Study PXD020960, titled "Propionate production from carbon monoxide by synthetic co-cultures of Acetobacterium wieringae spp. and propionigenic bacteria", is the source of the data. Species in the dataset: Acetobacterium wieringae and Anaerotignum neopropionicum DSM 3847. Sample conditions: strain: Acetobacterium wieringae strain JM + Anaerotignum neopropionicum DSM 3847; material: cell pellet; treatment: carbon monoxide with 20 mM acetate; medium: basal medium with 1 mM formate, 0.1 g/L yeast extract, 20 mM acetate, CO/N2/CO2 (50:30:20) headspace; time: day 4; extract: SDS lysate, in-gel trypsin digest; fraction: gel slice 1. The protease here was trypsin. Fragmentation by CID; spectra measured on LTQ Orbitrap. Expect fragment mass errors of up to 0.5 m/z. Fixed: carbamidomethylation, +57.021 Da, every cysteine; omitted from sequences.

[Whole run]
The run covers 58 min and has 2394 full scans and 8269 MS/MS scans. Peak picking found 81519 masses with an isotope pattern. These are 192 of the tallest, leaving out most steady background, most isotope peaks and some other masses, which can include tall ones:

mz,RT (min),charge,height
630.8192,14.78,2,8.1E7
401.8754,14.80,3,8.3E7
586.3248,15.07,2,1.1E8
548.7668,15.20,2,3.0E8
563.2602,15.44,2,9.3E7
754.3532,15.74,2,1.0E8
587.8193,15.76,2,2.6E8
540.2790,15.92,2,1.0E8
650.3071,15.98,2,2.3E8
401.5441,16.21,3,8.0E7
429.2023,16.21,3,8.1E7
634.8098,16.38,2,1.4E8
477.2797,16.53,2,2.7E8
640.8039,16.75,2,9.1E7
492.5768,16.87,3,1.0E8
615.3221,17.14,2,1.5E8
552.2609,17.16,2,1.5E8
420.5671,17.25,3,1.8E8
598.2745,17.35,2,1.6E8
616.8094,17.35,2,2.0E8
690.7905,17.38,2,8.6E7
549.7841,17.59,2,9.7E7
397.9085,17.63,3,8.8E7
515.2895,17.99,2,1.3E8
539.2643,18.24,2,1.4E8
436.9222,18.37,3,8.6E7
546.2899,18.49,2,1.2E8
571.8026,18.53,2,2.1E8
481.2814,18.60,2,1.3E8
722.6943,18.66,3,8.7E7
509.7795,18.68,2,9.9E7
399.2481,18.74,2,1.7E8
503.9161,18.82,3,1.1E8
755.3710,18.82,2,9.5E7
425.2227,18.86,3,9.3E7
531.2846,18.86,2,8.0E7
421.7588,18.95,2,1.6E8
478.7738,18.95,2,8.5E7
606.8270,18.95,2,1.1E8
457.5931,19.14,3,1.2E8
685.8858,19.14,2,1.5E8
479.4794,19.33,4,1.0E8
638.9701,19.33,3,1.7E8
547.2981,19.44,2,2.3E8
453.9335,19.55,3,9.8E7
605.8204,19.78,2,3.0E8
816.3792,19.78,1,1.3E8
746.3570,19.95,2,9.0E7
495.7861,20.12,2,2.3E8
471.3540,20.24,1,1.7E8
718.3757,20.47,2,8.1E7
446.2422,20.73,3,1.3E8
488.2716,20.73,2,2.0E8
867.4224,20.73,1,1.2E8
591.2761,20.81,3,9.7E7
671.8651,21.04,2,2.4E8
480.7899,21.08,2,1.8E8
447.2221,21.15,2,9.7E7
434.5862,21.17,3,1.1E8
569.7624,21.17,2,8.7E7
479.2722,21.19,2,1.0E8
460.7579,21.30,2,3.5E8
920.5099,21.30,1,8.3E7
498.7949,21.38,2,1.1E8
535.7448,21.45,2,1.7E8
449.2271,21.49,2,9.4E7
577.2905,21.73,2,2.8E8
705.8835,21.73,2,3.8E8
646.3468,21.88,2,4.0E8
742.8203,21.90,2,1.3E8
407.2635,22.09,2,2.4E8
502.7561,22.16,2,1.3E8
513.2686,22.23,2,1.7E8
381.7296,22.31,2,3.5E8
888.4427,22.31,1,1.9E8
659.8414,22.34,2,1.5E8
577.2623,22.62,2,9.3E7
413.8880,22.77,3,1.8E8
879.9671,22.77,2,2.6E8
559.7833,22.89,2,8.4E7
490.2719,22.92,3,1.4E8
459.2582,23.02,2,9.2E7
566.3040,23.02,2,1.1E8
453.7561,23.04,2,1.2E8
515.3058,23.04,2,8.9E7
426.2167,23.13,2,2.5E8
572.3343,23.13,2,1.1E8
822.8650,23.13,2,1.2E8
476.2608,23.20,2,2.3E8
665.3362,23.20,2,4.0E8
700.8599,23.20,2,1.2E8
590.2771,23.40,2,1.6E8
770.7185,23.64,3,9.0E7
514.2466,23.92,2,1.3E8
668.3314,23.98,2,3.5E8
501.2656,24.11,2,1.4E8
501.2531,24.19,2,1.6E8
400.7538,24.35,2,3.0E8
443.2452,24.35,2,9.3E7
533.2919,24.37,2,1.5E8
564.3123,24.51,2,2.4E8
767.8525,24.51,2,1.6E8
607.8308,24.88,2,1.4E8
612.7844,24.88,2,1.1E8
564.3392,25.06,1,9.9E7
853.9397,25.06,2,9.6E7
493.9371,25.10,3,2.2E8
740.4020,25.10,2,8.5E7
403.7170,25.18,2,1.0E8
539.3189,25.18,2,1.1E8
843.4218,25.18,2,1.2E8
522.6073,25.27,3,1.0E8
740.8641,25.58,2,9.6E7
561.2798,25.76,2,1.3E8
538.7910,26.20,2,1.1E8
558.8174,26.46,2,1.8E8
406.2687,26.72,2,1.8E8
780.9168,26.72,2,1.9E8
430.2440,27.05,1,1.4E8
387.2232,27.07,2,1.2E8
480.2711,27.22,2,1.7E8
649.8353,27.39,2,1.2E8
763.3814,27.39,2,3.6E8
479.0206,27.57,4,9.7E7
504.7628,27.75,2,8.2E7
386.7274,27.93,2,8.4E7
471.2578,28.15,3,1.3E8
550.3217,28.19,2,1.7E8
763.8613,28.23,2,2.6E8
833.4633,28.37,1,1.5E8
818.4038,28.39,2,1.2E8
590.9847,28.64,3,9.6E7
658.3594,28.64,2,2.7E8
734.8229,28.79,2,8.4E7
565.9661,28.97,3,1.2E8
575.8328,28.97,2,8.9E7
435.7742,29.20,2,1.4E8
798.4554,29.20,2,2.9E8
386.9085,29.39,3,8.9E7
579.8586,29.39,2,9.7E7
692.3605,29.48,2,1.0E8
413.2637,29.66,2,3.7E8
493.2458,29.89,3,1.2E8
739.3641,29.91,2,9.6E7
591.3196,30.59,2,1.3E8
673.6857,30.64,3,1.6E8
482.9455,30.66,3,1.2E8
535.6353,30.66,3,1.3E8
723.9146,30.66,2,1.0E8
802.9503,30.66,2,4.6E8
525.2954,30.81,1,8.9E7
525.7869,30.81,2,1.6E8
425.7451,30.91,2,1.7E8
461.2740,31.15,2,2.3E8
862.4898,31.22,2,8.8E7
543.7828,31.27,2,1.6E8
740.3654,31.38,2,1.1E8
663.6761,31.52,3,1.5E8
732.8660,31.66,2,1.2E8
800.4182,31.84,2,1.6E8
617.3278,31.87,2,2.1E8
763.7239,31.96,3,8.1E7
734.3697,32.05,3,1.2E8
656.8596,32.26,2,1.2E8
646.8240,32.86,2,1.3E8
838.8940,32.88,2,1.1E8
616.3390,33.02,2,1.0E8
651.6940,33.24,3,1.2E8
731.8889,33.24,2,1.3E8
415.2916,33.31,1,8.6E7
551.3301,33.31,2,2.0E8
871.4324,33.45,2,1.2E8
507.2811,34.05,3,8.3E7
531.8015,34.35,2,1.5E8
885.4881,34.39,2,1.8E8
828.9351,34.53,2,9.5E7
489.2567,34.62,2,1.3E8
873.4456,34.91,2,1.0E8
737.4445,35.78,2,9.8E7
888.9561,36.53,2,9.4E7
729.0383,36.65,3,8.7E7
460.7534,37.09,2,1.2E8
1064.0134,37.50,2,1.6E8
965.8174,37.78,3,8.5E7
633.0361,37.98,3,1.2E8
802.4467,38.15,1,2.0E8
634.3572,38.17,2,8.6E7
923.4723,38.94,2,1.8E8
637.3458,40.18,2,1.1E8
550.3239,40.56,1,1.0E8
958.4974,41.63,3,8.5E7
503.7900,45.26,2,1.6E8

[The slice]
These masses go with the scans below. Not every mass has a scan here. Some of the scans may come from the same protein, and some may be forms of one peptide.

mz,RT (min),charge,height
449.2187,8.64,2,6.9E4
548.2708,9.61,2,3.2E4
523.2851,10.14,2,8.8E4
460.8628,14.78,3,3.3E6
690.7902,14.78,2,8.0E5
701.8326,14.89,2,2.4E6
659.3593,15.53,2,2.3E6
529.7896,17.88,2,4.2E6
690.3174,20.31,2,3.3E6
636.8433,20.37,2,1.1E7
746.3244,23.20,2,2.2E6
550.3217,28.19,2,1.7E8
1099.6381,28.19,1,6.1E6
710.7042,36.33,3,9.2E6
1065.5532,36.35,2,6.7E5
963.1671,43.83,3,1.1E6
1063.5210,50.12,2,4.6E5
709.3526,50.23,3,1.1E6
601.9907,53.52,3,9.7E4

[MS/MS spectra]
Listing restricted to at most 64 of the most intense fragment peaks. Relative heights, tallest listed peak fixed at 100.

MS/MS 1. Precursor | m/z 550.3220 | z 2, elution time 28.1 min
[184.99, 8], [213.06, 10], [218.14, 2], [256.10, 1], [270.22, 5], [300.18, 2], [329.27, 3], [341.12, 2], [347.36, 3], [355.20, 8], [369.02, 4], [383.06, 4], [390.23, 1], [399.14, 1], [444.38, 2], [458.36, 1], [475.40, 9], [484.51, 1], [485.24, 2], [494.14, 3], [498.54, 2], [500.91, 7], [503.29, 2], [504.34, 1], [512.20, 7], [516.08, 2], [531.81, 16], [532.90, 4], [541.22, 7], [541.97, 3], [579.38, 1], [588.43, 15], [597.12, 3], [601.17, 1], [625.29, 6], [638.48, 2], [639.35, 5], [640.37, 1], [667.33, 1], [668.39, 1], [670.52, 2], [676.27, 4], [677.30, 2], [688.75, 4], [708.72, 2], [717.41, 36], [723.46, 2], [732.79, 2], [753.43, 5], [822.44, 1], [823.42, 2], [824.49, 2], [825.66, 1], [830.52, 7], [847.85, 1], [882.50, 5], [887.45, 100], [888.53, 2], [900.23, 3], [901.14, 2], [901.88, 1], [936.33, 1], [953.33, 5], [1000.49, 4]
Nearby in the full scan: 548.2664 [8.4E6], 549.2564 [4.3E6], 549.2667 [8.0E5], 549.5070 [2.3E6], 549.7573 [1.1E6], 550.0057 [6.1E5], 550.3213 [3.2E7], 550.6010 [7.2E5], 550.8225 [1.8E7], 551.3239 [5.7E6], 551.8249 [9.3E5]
Ions assigned:
347.36,y3 +EAK
475.40,y4 +Q
588.43,y5 +I
717.41,y6 +E
830.52,y7 +L
887.45,y8 +G
1000.49,y9 +L
500.91,y9(2+)
213.06,b2 +VL
270.22,b3 +G
383.06,b4 +L
512.20,b5 +E
625.29,b6 +I
753.43,b7 +Q
882.50,b8 +E
953.33,b9 +A
329.27,y3-H2O
494.14,b5-H2O
184.99,a2
355.20,a4
888.53,y8+i
Candidate sequences:
#1 VLGLEIQEAK (confidence 0.99)
Source protein: Riboflavin transporter (ribU, A0A1F2PFG9)

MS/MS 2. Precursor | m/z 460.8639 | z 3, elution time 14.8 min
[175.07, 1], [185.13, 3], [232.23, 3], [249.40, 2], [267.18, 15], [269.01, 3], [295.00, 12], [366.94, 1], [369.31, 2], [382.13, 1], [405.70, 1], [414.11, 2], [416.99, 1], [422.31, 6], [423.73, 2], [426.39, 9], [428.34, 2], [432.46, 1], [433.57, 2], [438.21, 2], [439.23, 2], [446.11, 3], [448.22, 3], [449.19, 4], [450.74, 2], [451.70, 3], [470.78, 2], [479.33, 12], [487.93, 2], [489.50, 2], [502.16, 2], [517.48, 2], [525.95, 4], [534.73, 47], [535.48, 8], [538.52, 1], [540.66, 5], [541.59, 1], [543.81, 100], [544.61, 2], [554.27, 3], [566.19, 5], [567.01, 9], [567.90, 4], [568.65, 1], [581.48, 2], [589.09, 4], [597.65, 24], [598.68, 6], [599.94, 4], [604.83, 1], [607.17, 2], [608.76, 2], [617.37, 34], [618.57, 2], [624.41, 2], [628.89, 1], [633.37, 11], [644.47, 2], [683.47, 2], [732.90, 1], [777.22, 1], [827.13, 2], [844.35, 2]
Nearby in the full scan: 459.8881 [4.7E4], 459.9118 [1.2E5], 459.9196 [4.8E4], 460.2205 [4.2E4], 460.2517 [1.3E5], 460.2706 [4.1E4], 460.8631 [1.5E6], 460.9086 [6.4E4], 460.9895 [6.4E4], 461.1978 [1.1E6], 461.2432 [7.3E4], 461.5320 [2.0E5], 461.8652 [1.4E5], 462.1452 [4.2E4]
Ions assigned:
185.13,y3(2+) +GHR
426.39,y4 +G
554.27,y5 +Q
422.31,y7(2+) +CE
479.33,y8(2+) +N
543.81,y9(2+) +E
617.37,y10(2+) +F
295.00,b2 +FF
267.18,a2
534.73,y9-H2O(2+) or b9(2+)
Candidate sequences:
#1 FFENCEQGGHR (confidence 0.99)
Source protein: L-methionine gamma-lyase (mdeA_2, A0A136WBI1, Anaerotignum neopropionicum)

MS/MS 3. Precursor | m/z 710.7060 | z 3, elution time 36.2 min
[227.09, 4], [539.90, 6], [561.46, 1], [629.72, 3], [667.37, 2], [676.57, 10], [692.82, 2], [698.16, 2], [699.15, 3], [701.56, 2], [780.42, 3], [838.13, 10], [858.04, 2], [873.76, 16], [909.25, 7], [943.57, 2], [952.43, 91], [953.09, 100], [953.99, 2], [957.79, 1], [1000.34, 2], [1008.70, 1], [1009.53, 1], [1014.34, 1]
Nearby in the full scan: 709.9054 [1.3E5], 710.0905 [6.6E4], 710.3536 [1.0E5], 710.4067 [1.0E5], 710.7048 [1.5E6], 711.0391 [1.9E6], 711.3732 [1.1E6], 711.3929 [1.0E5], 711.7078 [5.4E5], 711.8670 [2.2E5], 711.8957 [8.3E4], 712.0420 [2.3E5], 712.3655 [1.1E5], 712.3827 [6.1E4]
Ions assigned:
561.46,y5
676.57,y6 +D
699.15,y13(2+)
780.42,y14(2+) +Y
838.13,y15(2+) +D
873.76,y16(2+) +A
909.25,y17(2+) +A
952.43,y18(2+) +S
227.09,b2 +LI
943.57,y18-H2O(2+)
Candidate sequences:
#1 LISAADYATSIGKYDEALTK (confidence 0.90)
Source protein: Trifunctional nucleotide phosphoesterase protein YfkN (yfkN, A0A136WB94, Anaerotignum neopropionicum)

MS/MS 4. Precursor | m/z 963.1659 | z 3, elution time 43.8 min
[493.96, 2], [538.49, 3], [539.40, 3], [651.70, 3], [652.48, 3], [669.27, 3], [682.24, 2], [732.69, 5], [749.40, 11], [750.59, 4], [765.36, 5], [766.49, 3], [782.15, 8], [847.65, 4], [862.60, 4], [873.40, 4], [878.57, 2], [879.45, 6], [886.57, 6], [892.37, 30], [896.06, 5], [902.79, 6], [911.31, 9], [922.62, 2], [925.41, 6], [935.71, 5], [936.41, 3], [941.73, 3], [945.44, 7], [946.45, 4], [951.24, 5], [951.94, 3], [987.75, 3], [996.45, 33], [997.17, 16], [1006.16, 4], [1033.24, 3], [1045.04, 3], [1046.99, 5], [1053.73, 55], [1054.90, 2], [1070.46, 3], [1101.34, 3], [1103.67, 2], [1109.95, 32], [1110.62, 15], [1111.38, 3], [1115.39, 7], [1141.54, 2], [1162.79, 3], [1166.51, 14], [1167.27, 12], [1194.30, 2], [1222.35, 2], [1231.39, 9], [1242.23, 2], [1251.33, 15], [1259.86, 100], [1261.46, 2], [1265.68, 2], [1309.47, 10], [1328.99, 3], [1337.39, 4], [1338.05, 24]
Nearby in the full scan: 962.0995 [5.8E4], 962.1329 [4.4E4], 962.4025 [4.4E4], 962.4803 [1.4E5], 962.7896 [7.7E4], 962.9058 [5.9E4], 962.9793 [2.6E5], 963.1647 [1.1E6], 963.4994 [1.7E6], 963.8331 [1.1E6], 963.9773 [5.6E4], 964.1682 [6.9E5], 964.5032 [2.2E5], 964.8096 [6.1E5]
Ions assigned:
669.27,y6
1110.62,y10
1309.47,y24(2+)
941.73,b8
1070.46,b9 +E
782.15,b13(2+)
996.45,b18(2+)
1109.95,b20(2+) +VQ
879.45,y8-NH3
Candidate sequences:
#1 LRELFPGKEVYMVAGSDVVQNASSYK (confidence 0.60)
Source protein: nicotinate-nucleotide adenylyltransferase (nadD_1, A0A136WE22, Anaerotignum neopropionicum), if the peptide is right

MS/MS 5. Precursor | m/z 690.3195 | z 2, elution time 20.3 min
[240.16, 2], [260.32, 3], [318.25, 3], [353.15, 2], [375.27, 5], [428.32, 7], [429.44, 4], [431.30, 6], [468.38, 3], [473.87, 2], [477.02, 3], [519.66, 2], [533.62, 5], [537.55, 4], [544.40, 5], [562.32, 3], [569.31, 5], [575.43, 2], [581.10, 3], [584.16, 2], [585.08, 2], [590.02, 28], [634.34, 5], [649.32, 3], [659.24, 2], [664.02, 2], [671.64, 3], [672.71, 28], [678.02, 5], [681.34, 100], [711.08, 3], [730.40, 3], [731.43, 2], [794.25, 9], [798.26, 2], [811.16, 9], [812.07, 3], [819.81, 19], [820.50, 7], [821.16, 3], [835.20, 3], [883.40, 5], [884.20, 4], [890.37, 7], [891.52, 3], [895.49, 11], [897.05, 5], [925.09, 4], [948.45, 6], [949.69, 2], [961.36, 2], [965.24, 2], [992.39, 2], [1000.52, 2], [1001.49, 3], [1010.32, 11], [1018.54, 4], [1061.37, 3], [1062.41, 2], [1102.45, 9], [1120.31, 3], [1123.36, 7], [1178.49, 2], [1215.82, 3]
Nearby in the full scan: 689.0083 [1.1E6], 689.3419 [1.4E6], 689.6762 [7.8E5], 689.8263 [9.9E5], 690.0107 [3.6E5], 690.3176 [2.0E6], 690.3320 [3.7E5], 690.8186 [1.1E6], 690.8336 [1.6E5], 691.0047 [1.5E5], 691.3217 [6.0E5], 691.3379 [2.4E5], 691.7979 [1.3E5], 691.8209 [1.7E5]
Ions assigned:
260.32,y2 +LK
375.27,y3 +D
634.34,y5 +CV
794.25,y6 +C
895.49,y7 +T
1010.32,y8 +D
1123.36,y9 +L
562.32,y9(2+)
1120.31,b9
992.39,y8-H2O
353.15,b3-NH3
569.31,b5-NH3
1102.45,b9-H2O
681.34,precursor-H2O(2+)
Candidate sequences:
#1 QQLDTCCVDLK (confidence 0.99)
Source protein: Ig domain-containing protein (FXB42_09660, A0A5D0WLT6)

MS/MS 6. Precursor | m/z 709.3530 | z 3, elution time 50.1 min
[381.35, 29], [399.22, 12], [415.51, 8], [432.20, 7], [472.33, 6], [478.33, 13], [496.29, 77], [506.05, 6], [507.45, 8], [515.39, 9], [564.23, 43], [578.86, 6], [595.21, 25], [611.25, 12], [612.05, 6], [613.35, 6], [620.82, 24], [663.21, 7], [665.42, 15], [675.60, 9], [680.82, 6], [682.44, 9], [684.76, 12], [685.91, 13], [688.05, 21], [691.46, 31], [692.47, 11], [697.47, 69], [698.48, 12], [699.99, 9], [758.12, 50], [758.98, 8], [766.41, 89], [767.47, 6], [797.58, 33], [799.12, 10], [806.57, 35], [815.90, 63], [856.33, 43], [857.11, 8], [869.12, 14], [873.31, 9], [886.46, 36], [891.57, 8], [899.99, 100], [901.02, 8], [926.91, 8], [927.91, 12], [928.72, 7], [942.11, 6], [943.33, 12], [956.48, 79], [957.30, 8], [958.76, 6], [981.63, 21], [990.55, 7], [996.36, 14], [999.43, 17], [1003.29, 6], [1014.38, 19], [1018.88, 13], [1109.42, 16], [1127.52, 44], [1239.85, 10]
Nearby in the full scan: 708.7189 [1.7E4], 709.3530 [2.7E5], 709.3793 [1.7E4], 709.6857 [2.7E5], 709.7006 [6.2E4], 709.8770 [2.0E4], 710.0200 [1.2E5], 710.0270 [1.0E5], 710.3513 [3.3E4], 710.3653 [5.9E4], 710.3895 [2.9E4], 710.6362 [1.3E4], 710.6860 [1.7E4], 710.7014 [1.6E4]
Ions assigned:
381.35,y3 +SM(+15.99)K
496.29,y4 +D
595.21,y5 +V
758.12,y6 +Y
886.46,y7 +Q
999.43,y8 +I
806.57,y14(2+)
891.57,y16(2+) +GI
942.11,y17(2+) +T
515.39,b5
943.33,b9
472.33,b9(2+)
1014.38,b10 +A
1127.52,b11 +L
564.23,b11(2+)
620.82,b12(2+) +I
684.76,b13(2+) +Q
766.41,b14(2+) +Y
815.90,b15(2+) +V
873.31,b16(2+) +D
611.25,b6-NH3
981.63,b18-H2O(2+) or y8-H2O
758.98,y6+i
Candidate sequences:
#1 QDTGIIDAEALIQYVDSM(+15.99)K (confidence 0.99)
Source protein: Trifunctional nucleotide phosphoesterase protein YfkN (yfkN, A0A136WB94, Anaerotignum neopropionicum)

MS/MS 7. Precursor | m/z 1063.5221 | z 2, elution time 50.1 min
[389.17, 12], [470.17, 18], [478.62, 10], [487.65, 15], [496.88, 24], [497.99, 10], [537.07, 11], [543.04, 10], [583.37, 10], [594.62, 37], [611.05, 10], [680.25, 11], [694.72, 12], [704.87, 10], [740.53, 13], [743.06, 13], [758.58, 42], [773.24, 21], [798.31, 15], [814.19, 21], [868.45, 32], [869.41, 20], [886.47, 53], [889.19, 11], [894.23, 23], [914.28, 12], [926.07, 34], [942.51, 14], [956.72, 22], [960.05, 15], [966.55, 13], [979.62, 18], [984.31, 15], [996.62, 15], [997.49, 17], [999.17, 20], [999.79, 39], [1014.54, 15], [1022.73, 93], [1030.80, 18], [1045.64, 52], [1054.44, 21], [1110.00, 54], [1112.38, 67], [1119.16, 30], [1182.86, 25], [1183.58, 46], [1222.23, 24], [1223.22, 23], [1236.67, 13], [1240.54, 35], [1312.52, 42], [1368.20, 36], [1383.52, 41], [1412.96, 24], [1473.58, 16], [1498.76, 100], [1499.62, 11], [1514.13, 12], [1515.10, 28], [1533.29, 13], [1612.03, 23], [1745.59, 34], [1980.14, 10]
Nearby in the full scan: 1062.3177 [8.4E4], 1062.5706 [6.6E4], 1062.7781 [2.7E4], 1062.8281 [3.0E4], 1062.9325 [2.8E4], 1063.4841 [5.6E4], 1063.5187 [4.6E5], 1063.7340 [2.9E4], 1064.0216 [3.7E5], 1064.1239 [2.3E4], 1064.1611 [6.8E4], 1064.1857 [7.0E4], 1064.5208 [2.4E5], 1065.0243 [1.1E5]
The same neutral mass as scan 6, at another charge and at about the same time. The peaks in common include scan 6's b10, y6 and y7.
Ions assigned:
758.58,y6
886.47,y7 +Q
1112.38,y9 +LI
1183.58,y10 +A
1312.52,y11 +E
1383.52,y12 +A
1498.76,y13 +D
814.19,b8
1014.54,b10 +EA
1240.54,b12 +LI
583.37,y10-H2O(2+)
997.49,b10-NH3
999.79,y18(2+) or y8
1980.14,b18 or y18-H2O
1054.44,precursor-H2O(2+)
1499.62,y13+i
Candidate sequences:
#1 QDTGIIDAEALIQYVDSM(+15.99)K (confidence 0.99)
Source protein: Trifunctional nucleotide phosphoesterase protein YfkN (yfkN, A0A136WB94, Anaerotignum neopropionicum)

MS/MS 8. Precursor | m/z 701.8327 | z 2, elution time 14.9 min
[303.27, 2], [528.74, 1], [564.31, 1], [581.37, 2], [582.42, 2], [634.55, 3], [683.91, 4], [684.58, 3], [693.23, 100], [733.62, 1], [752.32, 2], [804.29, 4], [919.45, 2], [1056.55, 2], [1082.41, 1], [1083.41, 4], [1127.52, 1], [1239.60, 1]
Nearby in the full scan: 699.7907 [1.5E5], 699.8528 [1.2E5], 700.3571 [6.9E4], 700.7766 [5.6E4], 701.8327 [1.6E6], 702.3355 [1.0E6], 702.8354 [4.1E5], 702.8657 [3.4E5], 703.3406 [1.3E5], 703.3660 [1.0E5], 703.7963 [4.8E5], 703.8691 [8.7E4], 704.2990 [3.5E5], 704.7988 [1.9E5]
Ions assigned: no assignments
Candidate sequences: unknown

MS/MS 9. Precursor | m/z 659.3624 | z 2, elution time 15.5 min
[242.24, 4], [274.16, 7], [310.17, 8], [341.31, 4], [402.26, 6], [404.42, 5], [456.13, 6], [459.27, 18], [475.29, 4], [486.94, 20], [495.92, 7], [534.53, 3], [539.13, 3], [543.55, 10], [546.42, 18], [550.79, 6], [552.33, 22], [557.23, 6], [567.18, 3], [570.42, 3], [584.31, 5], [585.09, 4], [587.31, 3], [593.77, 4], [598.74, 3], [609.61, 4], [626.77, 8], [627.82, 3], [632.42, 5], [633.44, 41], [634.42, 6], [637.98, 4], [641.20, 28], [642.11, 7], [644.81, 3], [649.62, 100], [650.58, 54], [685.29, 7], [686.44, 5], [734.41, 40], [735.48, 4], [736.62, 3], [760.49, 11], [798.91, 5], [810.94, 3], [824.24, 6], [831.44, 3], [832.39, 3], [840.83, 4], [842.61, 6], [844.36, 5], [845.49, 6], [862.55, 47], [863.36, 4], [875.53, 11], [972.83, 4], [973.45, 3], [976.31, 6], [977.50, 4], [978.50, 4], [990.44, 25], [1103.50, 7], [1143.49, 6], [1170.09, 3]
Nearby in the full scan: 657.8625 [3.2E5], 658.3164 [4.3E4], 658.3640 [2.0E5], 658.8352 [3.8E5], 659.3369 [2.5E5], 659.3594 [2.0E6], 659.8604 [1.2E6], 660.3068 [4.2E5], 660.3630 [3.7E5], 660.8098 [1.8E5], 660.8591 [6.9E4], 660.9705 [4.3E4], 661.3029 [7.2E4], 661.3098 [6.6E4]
Ions assigned:
274.16,y2 +VR
402.26,y3 +Q
459.27,y4 +G
546.42,y5 +S
633.44,y6 +S
734.41,y7 +T
862.55,y8 +Q
990.44,y9 +Q
1103.50,y10 +I
552.33,y10(2+)
456.13,b4
584.31,b5 +Q
685.29,b6 +T
1143.49,b11
844.36,y8-H2O
845.49,y8-NH3
973.45,y9-NH3
486.94,y9-H2O(2+)
543.55,y10-H2O(2+)
310.17,b3-H2O
567.18,b5-NH3
634.42,y6+i
735.48,y7+i
863.36,y8+i
Candidate sequences:
#1 ITIQQTSSGQVR (confidence 0.99)
Source protein: Ig domain-containing protein (FXB42_09660, A0A5D0WLT6)

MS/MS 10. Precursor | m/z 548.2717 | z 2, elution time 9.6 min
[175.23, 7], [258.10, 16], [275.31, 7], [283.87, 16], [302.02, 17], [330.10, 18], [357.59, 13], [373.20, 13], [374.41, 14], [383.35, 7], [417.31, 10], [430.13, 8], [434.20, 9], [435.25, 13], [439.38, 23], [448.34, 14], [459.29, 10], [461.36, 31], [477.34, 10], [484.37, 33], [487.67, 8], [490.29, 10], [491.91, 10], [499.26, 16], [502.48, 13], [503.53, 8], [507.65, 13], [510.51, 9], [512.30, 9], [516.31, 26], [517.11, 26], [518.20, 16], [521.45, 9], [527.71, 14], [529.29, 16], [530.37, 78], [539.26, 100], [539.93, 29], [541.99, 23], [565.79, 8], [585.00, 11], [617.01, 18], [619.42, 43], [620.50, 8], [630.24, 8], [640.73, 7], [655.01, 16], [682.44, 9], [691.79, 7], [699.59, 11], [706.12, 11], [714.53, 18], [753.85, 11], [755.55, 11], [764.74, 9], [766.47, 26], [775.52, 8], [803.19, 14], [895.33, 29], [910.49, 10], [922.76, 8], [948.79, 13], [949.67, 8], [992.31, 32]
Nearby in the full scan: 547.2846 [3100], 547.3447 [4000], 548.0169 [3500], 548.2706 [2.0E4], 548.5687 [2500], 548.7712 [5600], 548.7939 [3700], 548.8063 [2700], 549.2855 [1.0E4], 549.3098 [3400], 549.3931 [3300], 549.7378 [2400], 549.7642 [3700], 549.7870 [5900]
Ions assigned:
275.31,y2 +QK
374.41,y3 +V
461.36,y4 +S
619.42,y6 +AS
766.47,y7 +M(+15.99)
448.34,y8(2+) +E
491.91,y9(2+) +S
330.10,b3 +LSE
477.34,b4 +M(+15.99)
459.29,b4-H2O
530.37,b5-H2O or y5-H2O
539.26,precursor-H2O(2+)
620.50,y6+i
Candidate sequences:
#1 LSEM(+15.99)ASSVQK (confidence 0.99)
Source protein: Phosphate/phosphite/phosphonate ABC transporter substrate-binding protein (phnD, A0ABY6HI49)

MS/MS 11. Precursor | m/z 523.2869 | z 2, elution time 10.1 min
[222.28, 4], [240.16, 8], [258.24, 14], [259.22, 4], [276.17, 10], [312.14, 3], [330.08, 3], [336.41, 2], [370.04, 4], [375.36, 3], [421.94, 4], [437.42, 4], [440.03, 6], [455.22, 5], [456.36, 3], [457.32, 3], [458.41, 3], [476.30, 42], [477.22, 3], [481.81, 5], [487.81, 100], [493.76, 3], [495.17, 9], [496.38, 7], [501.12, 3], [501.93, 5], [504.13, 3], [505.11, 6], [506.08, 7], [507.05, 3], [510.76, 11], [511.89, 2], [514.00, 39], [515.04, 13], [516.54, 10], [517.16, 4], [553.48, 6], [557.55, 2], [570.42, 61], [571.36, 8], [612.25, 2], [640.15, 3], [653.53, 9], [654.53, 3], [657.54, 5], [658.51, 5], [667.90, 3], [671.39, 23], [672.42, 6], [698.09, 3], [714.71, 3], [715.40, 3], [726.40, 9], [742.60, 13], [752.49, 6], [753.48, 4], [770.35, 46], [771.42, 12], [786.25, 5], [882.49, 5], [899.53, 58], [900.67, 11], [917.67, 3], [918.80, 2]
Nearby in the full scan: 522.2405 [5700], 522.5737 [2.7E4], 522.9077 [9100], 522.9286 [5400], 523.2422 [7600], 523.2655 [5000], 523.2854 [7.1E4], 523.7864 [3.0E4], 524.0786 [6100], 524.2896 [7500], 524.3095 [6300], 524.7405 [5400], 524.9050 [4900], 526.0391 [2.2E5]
Ions assigned:
276.17,y2 +EK
375.36,y3 +V
476.30,y4 +T
455.22,b4
570.42,b5 +D
671.39,b6 +T
770.35,b7 +V
899.53,b8 +E
258.24,y2-H2O
752.49,b7-H2O
882.49,b8-NH3
514.00,precursor-H2O(2+)
477.22,y4+i
571.36,b5+i
672.42,b6+i
771.42,b7+i
900.67,b8+i
Candidate sequences:
#1 RANIDTVEK (confidence 0.99)
Source protein: DNA-directed RNA polymerase subunit alpha (rpoA, A0A1F2PLK1)

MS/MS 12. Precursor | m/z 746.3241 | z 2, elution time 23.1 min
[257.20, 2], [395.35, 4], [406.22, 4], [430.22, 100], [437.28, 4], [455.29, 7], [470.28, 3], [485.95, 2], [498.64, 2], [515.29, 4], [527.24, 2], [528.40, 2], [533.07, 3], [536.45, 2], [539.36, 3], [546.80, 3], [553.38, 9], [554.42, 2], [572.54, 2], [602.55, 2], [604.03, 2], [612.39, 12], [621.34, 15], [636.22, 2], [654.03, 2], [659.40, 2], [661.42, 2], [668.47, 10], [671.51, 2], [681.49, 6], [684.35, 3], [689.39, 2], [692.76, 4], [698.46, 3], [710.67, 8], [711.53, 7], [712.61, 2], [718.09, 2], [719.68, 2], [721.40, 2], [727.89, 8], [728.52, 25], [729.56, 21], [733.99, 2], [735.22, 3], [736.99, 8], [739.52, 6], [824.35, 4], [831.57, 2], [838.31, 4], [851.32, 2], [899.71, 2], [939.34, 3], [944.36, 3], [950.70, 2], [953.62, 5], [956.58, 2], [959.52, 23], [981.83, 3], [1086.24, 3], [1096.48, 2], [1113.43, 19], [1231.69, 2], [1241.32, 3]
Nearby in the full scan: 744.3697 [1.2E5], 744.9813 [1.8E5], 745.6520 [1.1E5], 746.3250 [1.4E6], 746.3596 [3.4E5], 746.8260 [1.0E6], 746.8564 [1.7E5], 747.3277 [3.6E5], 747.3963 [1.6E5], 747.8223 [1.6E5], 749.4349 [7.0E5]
Ions assigned:
406.22,y4
553.38,y5 +F
668.47,y6 +D
739.52,y7 +A
838.31,y8 +V
953.62,y9 +D
1113.43,y10 +C
621.34,y11(2+) +Q
539.36,b4
824.35,b7 +DVA
939.34,b8 +D
1096.48,y10-NH3
612.39,y11-H2O(2+)
636.22,b5-H2O
735.22,b6-H2O
554.42,y5+i
Candidate sequences:
#1 SYQCDVADFSATK (confidence 0.99)
Source protein: 3-oxoacyl-[acyl-carrier-protein] reductase (fabG_5, A0A1F2PFQ8)

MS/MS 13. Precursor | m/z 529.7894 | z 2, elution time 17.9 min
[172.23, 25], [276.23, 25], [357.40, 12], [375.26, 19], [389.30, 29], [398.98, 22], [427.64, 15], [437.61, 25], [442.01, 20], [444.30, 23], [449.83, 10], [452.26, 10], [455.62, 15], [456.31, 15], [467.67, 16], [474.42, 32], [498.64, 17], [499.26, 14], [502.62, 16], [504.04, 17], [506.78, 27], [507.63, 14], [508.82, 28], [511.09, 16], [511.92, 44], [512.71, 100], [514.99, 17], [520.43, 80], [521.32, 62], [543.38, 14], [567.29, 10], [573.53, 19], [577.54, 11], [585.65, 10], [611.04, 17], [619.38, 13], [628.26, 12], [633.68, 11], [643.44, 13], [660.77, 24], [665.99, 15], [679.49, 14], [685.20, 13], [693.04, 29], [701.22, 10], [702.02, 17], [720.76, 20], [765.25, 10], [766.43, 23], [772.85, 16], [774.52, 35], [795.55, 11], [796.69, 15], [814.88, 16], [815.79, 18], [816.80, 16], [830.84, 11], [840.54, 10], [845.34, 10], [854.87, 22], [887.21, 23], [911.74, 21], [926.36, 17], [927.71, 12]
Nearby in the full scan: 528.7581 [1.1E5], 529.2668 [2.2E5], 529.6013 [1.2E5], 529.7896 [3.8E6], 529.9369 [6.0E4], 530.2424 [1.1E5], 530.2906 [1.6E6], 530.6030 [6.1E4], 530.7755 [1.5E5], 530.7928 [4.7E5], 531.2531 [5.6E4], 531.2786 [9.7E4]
Ions assigned:
276.23,y2 +EK
375.26,y3 +V
474.42,y4 +V
573.53,y5 +V
357.40,b4
567.29,b6-H2O
520.43,precursor-H2O(2+)
Candidate sequences:
#1 EIGGEVVVEK (confidence 0.75)
Source protein: Stage 0 sporulation protein A homolog (FXB42_02495, A0A5D0WWG9), if the peptide is right

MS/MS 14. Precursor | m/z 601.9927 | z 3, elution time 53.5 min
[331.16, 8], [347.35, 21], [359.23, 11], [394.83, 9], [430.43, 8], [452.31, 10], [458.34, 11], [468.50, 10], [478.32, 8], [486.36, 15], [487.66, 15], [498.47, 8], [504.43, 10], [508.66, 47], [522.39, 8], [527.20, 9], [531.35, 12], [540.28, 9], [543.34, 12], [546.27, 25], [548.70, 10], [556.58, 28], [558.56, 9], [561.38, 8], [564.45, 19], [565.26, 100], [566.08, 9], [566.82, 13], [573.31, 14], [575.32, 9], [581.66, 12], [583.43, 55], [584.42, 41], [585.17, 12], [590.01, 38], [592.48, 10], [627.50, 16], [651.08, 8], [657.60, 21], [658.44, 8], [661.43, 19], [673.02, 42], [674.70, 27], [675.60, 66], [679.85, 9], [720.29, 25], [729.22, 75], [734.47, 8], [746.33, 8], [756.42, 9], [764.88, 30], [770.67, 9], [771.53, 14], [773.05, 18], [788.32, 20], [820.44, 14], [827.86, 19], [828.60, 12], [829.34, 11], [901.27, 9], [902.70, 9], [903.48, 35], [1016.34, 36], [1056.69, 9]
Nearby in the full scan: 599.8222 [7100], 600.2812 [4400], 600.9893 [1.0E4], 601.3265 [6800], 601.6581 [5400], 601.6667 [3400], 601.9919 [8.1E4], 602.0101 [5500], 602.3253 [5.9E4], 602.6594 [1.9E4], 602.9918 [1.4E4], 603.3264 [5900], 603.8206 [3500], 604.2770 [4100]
Ions assigned:
347.35,y3 +AEK
561.38,y5 +TI
675.60,y6 +N
661.43,b6
903.48,b8 +LE
452.31,b8(2+)
508.66,b9(2+) +L
565.26,b10(2+) +L
673.02,b12(2+) +NT
729.22,b13(2+) +I
764.88,b14(2+) +A
771.53,y7-NH3
Candidate sequences:
#1 ATM(+15.99)NNILELLNTIAEK (confidence 0.90)
Source protein: Phosphate/phosphite/phosphonate ABC transporter substrate-binding protein (phnD, A0ABY6HI49)

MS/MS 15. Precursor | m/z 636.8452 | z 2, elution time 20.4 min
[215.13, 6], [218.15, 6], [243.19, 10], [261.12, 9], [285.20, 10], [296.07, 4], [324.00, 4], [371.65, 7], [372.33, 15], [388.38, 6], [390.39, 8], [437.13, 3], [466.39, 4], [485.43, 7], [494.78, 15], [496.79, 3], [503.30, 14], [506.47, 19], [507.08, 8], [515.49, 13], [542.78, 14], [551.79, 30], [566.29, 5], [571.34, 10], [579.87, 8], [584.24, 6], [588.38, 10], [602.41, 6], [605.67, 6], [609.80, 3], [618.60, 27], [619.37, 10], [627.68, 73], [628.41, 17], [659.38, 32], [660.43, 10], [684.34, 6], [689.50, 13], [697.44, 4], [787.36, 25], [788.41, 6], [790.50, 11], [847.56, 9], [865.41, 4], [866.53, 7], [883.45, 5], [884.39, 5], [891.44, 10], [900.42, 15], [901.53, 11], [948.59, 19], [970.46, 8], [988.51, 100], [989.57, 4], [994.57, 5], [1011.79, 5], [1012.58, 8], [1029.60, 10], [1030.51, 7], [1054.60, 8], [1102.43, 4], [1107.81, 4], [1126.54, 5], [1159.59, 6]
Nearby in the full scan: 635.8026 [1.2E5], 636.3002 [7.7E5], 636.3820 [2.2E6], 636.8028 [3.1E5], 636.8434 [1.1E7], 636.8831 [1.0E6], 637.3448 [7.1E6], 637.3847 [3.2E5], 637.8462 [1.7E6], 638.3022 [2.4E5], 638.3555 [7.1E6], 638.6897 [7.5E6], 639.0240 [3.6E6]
Ions assigned:
261.12,y2 +NK
390.39,y3 +E
503.30,y4 +L
602.41,y5 +V
689.50,y6 +S
790.50,y7 +T
891.44,y8 +T
988.51,y9 +P
494.78,y9(2+)
551.79,y10(2+) +N
1159.59,y11 +G
285.20,b3 +LGN
584.24,b6 +PTT
883.45,b9 +SVL
1012.58,b10 +E
1126.54,b11 +N
243.19,y2-H2O
970.46,y9-H2O
542.78,y10-H2O(2+)
571.34,y11-H2O(2+)
466.39,b5-NH3
566.29,b6-H2O
865.41,b9-H2O
866.53,b9-NH3
994.57,b10-H2O
627.68,precursor-H2O(2+)
989.57,y9+i
Candidate sequences:
#1 LGNPTTSVLENK (confidence 0.99)
Source protein: L-methionine gamma-lyase (mdeA_2, A0A136WBI1, Anaerotignum neopropionicum)

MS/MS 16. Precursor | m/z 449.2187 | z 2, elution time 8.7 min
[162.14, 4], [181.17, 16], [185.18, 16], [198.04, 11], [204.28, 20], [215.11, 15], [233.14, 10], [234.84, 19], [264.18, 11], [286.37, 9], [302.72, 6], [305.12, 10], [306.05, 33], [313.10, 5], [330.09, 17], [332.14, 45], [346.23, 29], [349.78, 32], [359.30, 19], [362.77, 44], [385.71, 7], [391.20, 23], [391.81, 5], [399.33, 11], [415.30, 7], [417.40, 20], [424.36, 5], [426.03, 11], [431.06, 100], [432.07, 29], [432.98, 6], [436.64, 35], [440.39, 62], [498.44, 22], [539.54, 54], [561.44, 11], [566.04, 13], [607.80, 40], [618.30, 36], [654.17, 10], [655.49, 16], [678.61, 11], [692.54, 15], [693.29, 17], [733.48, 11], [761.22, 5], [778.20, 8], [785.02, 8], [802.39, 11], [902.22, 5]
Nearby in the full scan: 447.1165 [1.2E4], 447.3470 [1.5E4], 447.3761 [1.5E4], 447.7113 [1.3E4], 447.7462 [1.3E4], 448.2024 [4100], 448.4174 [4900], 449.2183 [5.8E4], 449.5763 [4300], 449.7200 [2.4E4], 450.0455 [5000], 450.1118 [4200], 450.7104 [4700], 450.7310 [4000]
Ions assigned: no assignments
Candidate sequences: unassigned

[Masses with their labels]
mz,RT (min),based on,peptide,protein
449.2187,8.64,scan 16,unlabelled,-
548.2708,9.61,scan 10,LSEM(+15.99)ASSVQK,phnD
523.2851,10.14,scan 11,RANIDTVEK,rpoA
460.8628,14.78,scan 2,FFENCEQGGHR,L-methionine gamma-lyase (A0A136WBI1)
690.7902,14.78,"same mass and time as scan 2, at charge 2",FFENCEQGGHR,L-methionine gamma-lyase (A0A136WBI1)
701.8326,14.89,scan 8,unlabelled,-
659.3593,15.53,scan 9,ITIQQTSSGQVR,Ig domain-containing protein (A0A5D0WLT6)
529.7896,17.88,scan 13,EIGGEVVVEK (uncertain),"Stage 0 sporulation protein A homolog (A0A5D0WWG9), if the peptide is right"
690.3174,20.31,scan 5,QQLDTCCVDLK,Ig domain-containing protein (A0A5D0WLT6)
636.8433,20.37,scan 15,LGNPTTSVLENK,L-methionine gamma-lyase (A0A136WBI1)
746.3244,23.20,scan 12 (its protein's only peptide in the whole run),SYQCDVADFSATK,3-oxoacyl-[acyl-carrier-protein] reductase (A0A1F2PFQ8) (rests on one peptide)
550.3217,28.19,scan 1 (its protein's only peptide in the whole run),VLGLEIQEAK,ribU (rests on one peptide)
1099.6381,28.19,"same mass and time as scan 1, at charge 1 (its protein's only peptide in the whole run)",VLGLEIQEAK,ribU (rests on one peptide)
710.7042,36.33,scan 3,LISAADYATSIGKYDEALTK,yfkN
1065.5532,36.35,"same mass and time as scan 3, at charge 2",LISAADYATSIGKYDEALTK,yfkN
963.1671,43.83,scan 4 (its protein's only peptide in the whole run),LRELFPGKEVYMVAGSDVVQNASSYK (uncertain),"nicotinate-nucleotide adenylyltransferase (A0A136WE22), if the peptide is right (rests on one peptide)"
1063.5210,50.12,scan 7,QDTGIIDAEALIQYVDSM(+15.99)K,yfkN
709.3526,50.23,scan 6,QDTGIIDAEALIQYVDSM(+15.99)K,yfkN
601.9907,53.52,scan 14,ATM(+15.99)NNILELLNTIAEK,phnD

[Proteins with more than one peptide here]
- Scans 2 and 15: 2 peptides of L-methionine gamma-lyase (mdeA_2, A0A136WBI1, Anaerotignum neopropionicum). These scans cover residues 37-47 and 60-71 of its 397 residues.
- Scans 3, 6 and 7: 2 peptides of Trifunctional nucleotide phosphoesterase protein YfkN (yfkN, A0A136WB94, Anaerotignum neopropionicum). These scans cover residues 287-306 and 510-528 of its 642 residues.
- Scans 5 and 9: 2 peptides of Ig domain-containing protein (FXB42_09660, A0A5D0WLT6). These scans cover residues 284-295 and 686-696 of its 1086 residues.
- Scans 10 and 14: 2 peptides of Phosphate/phosphite/phosphonate ABC transporter substrate-binding protein (phnD, A0ABY6HI49). These scans cover residues 50-65 and 368-377 of its 632 residues.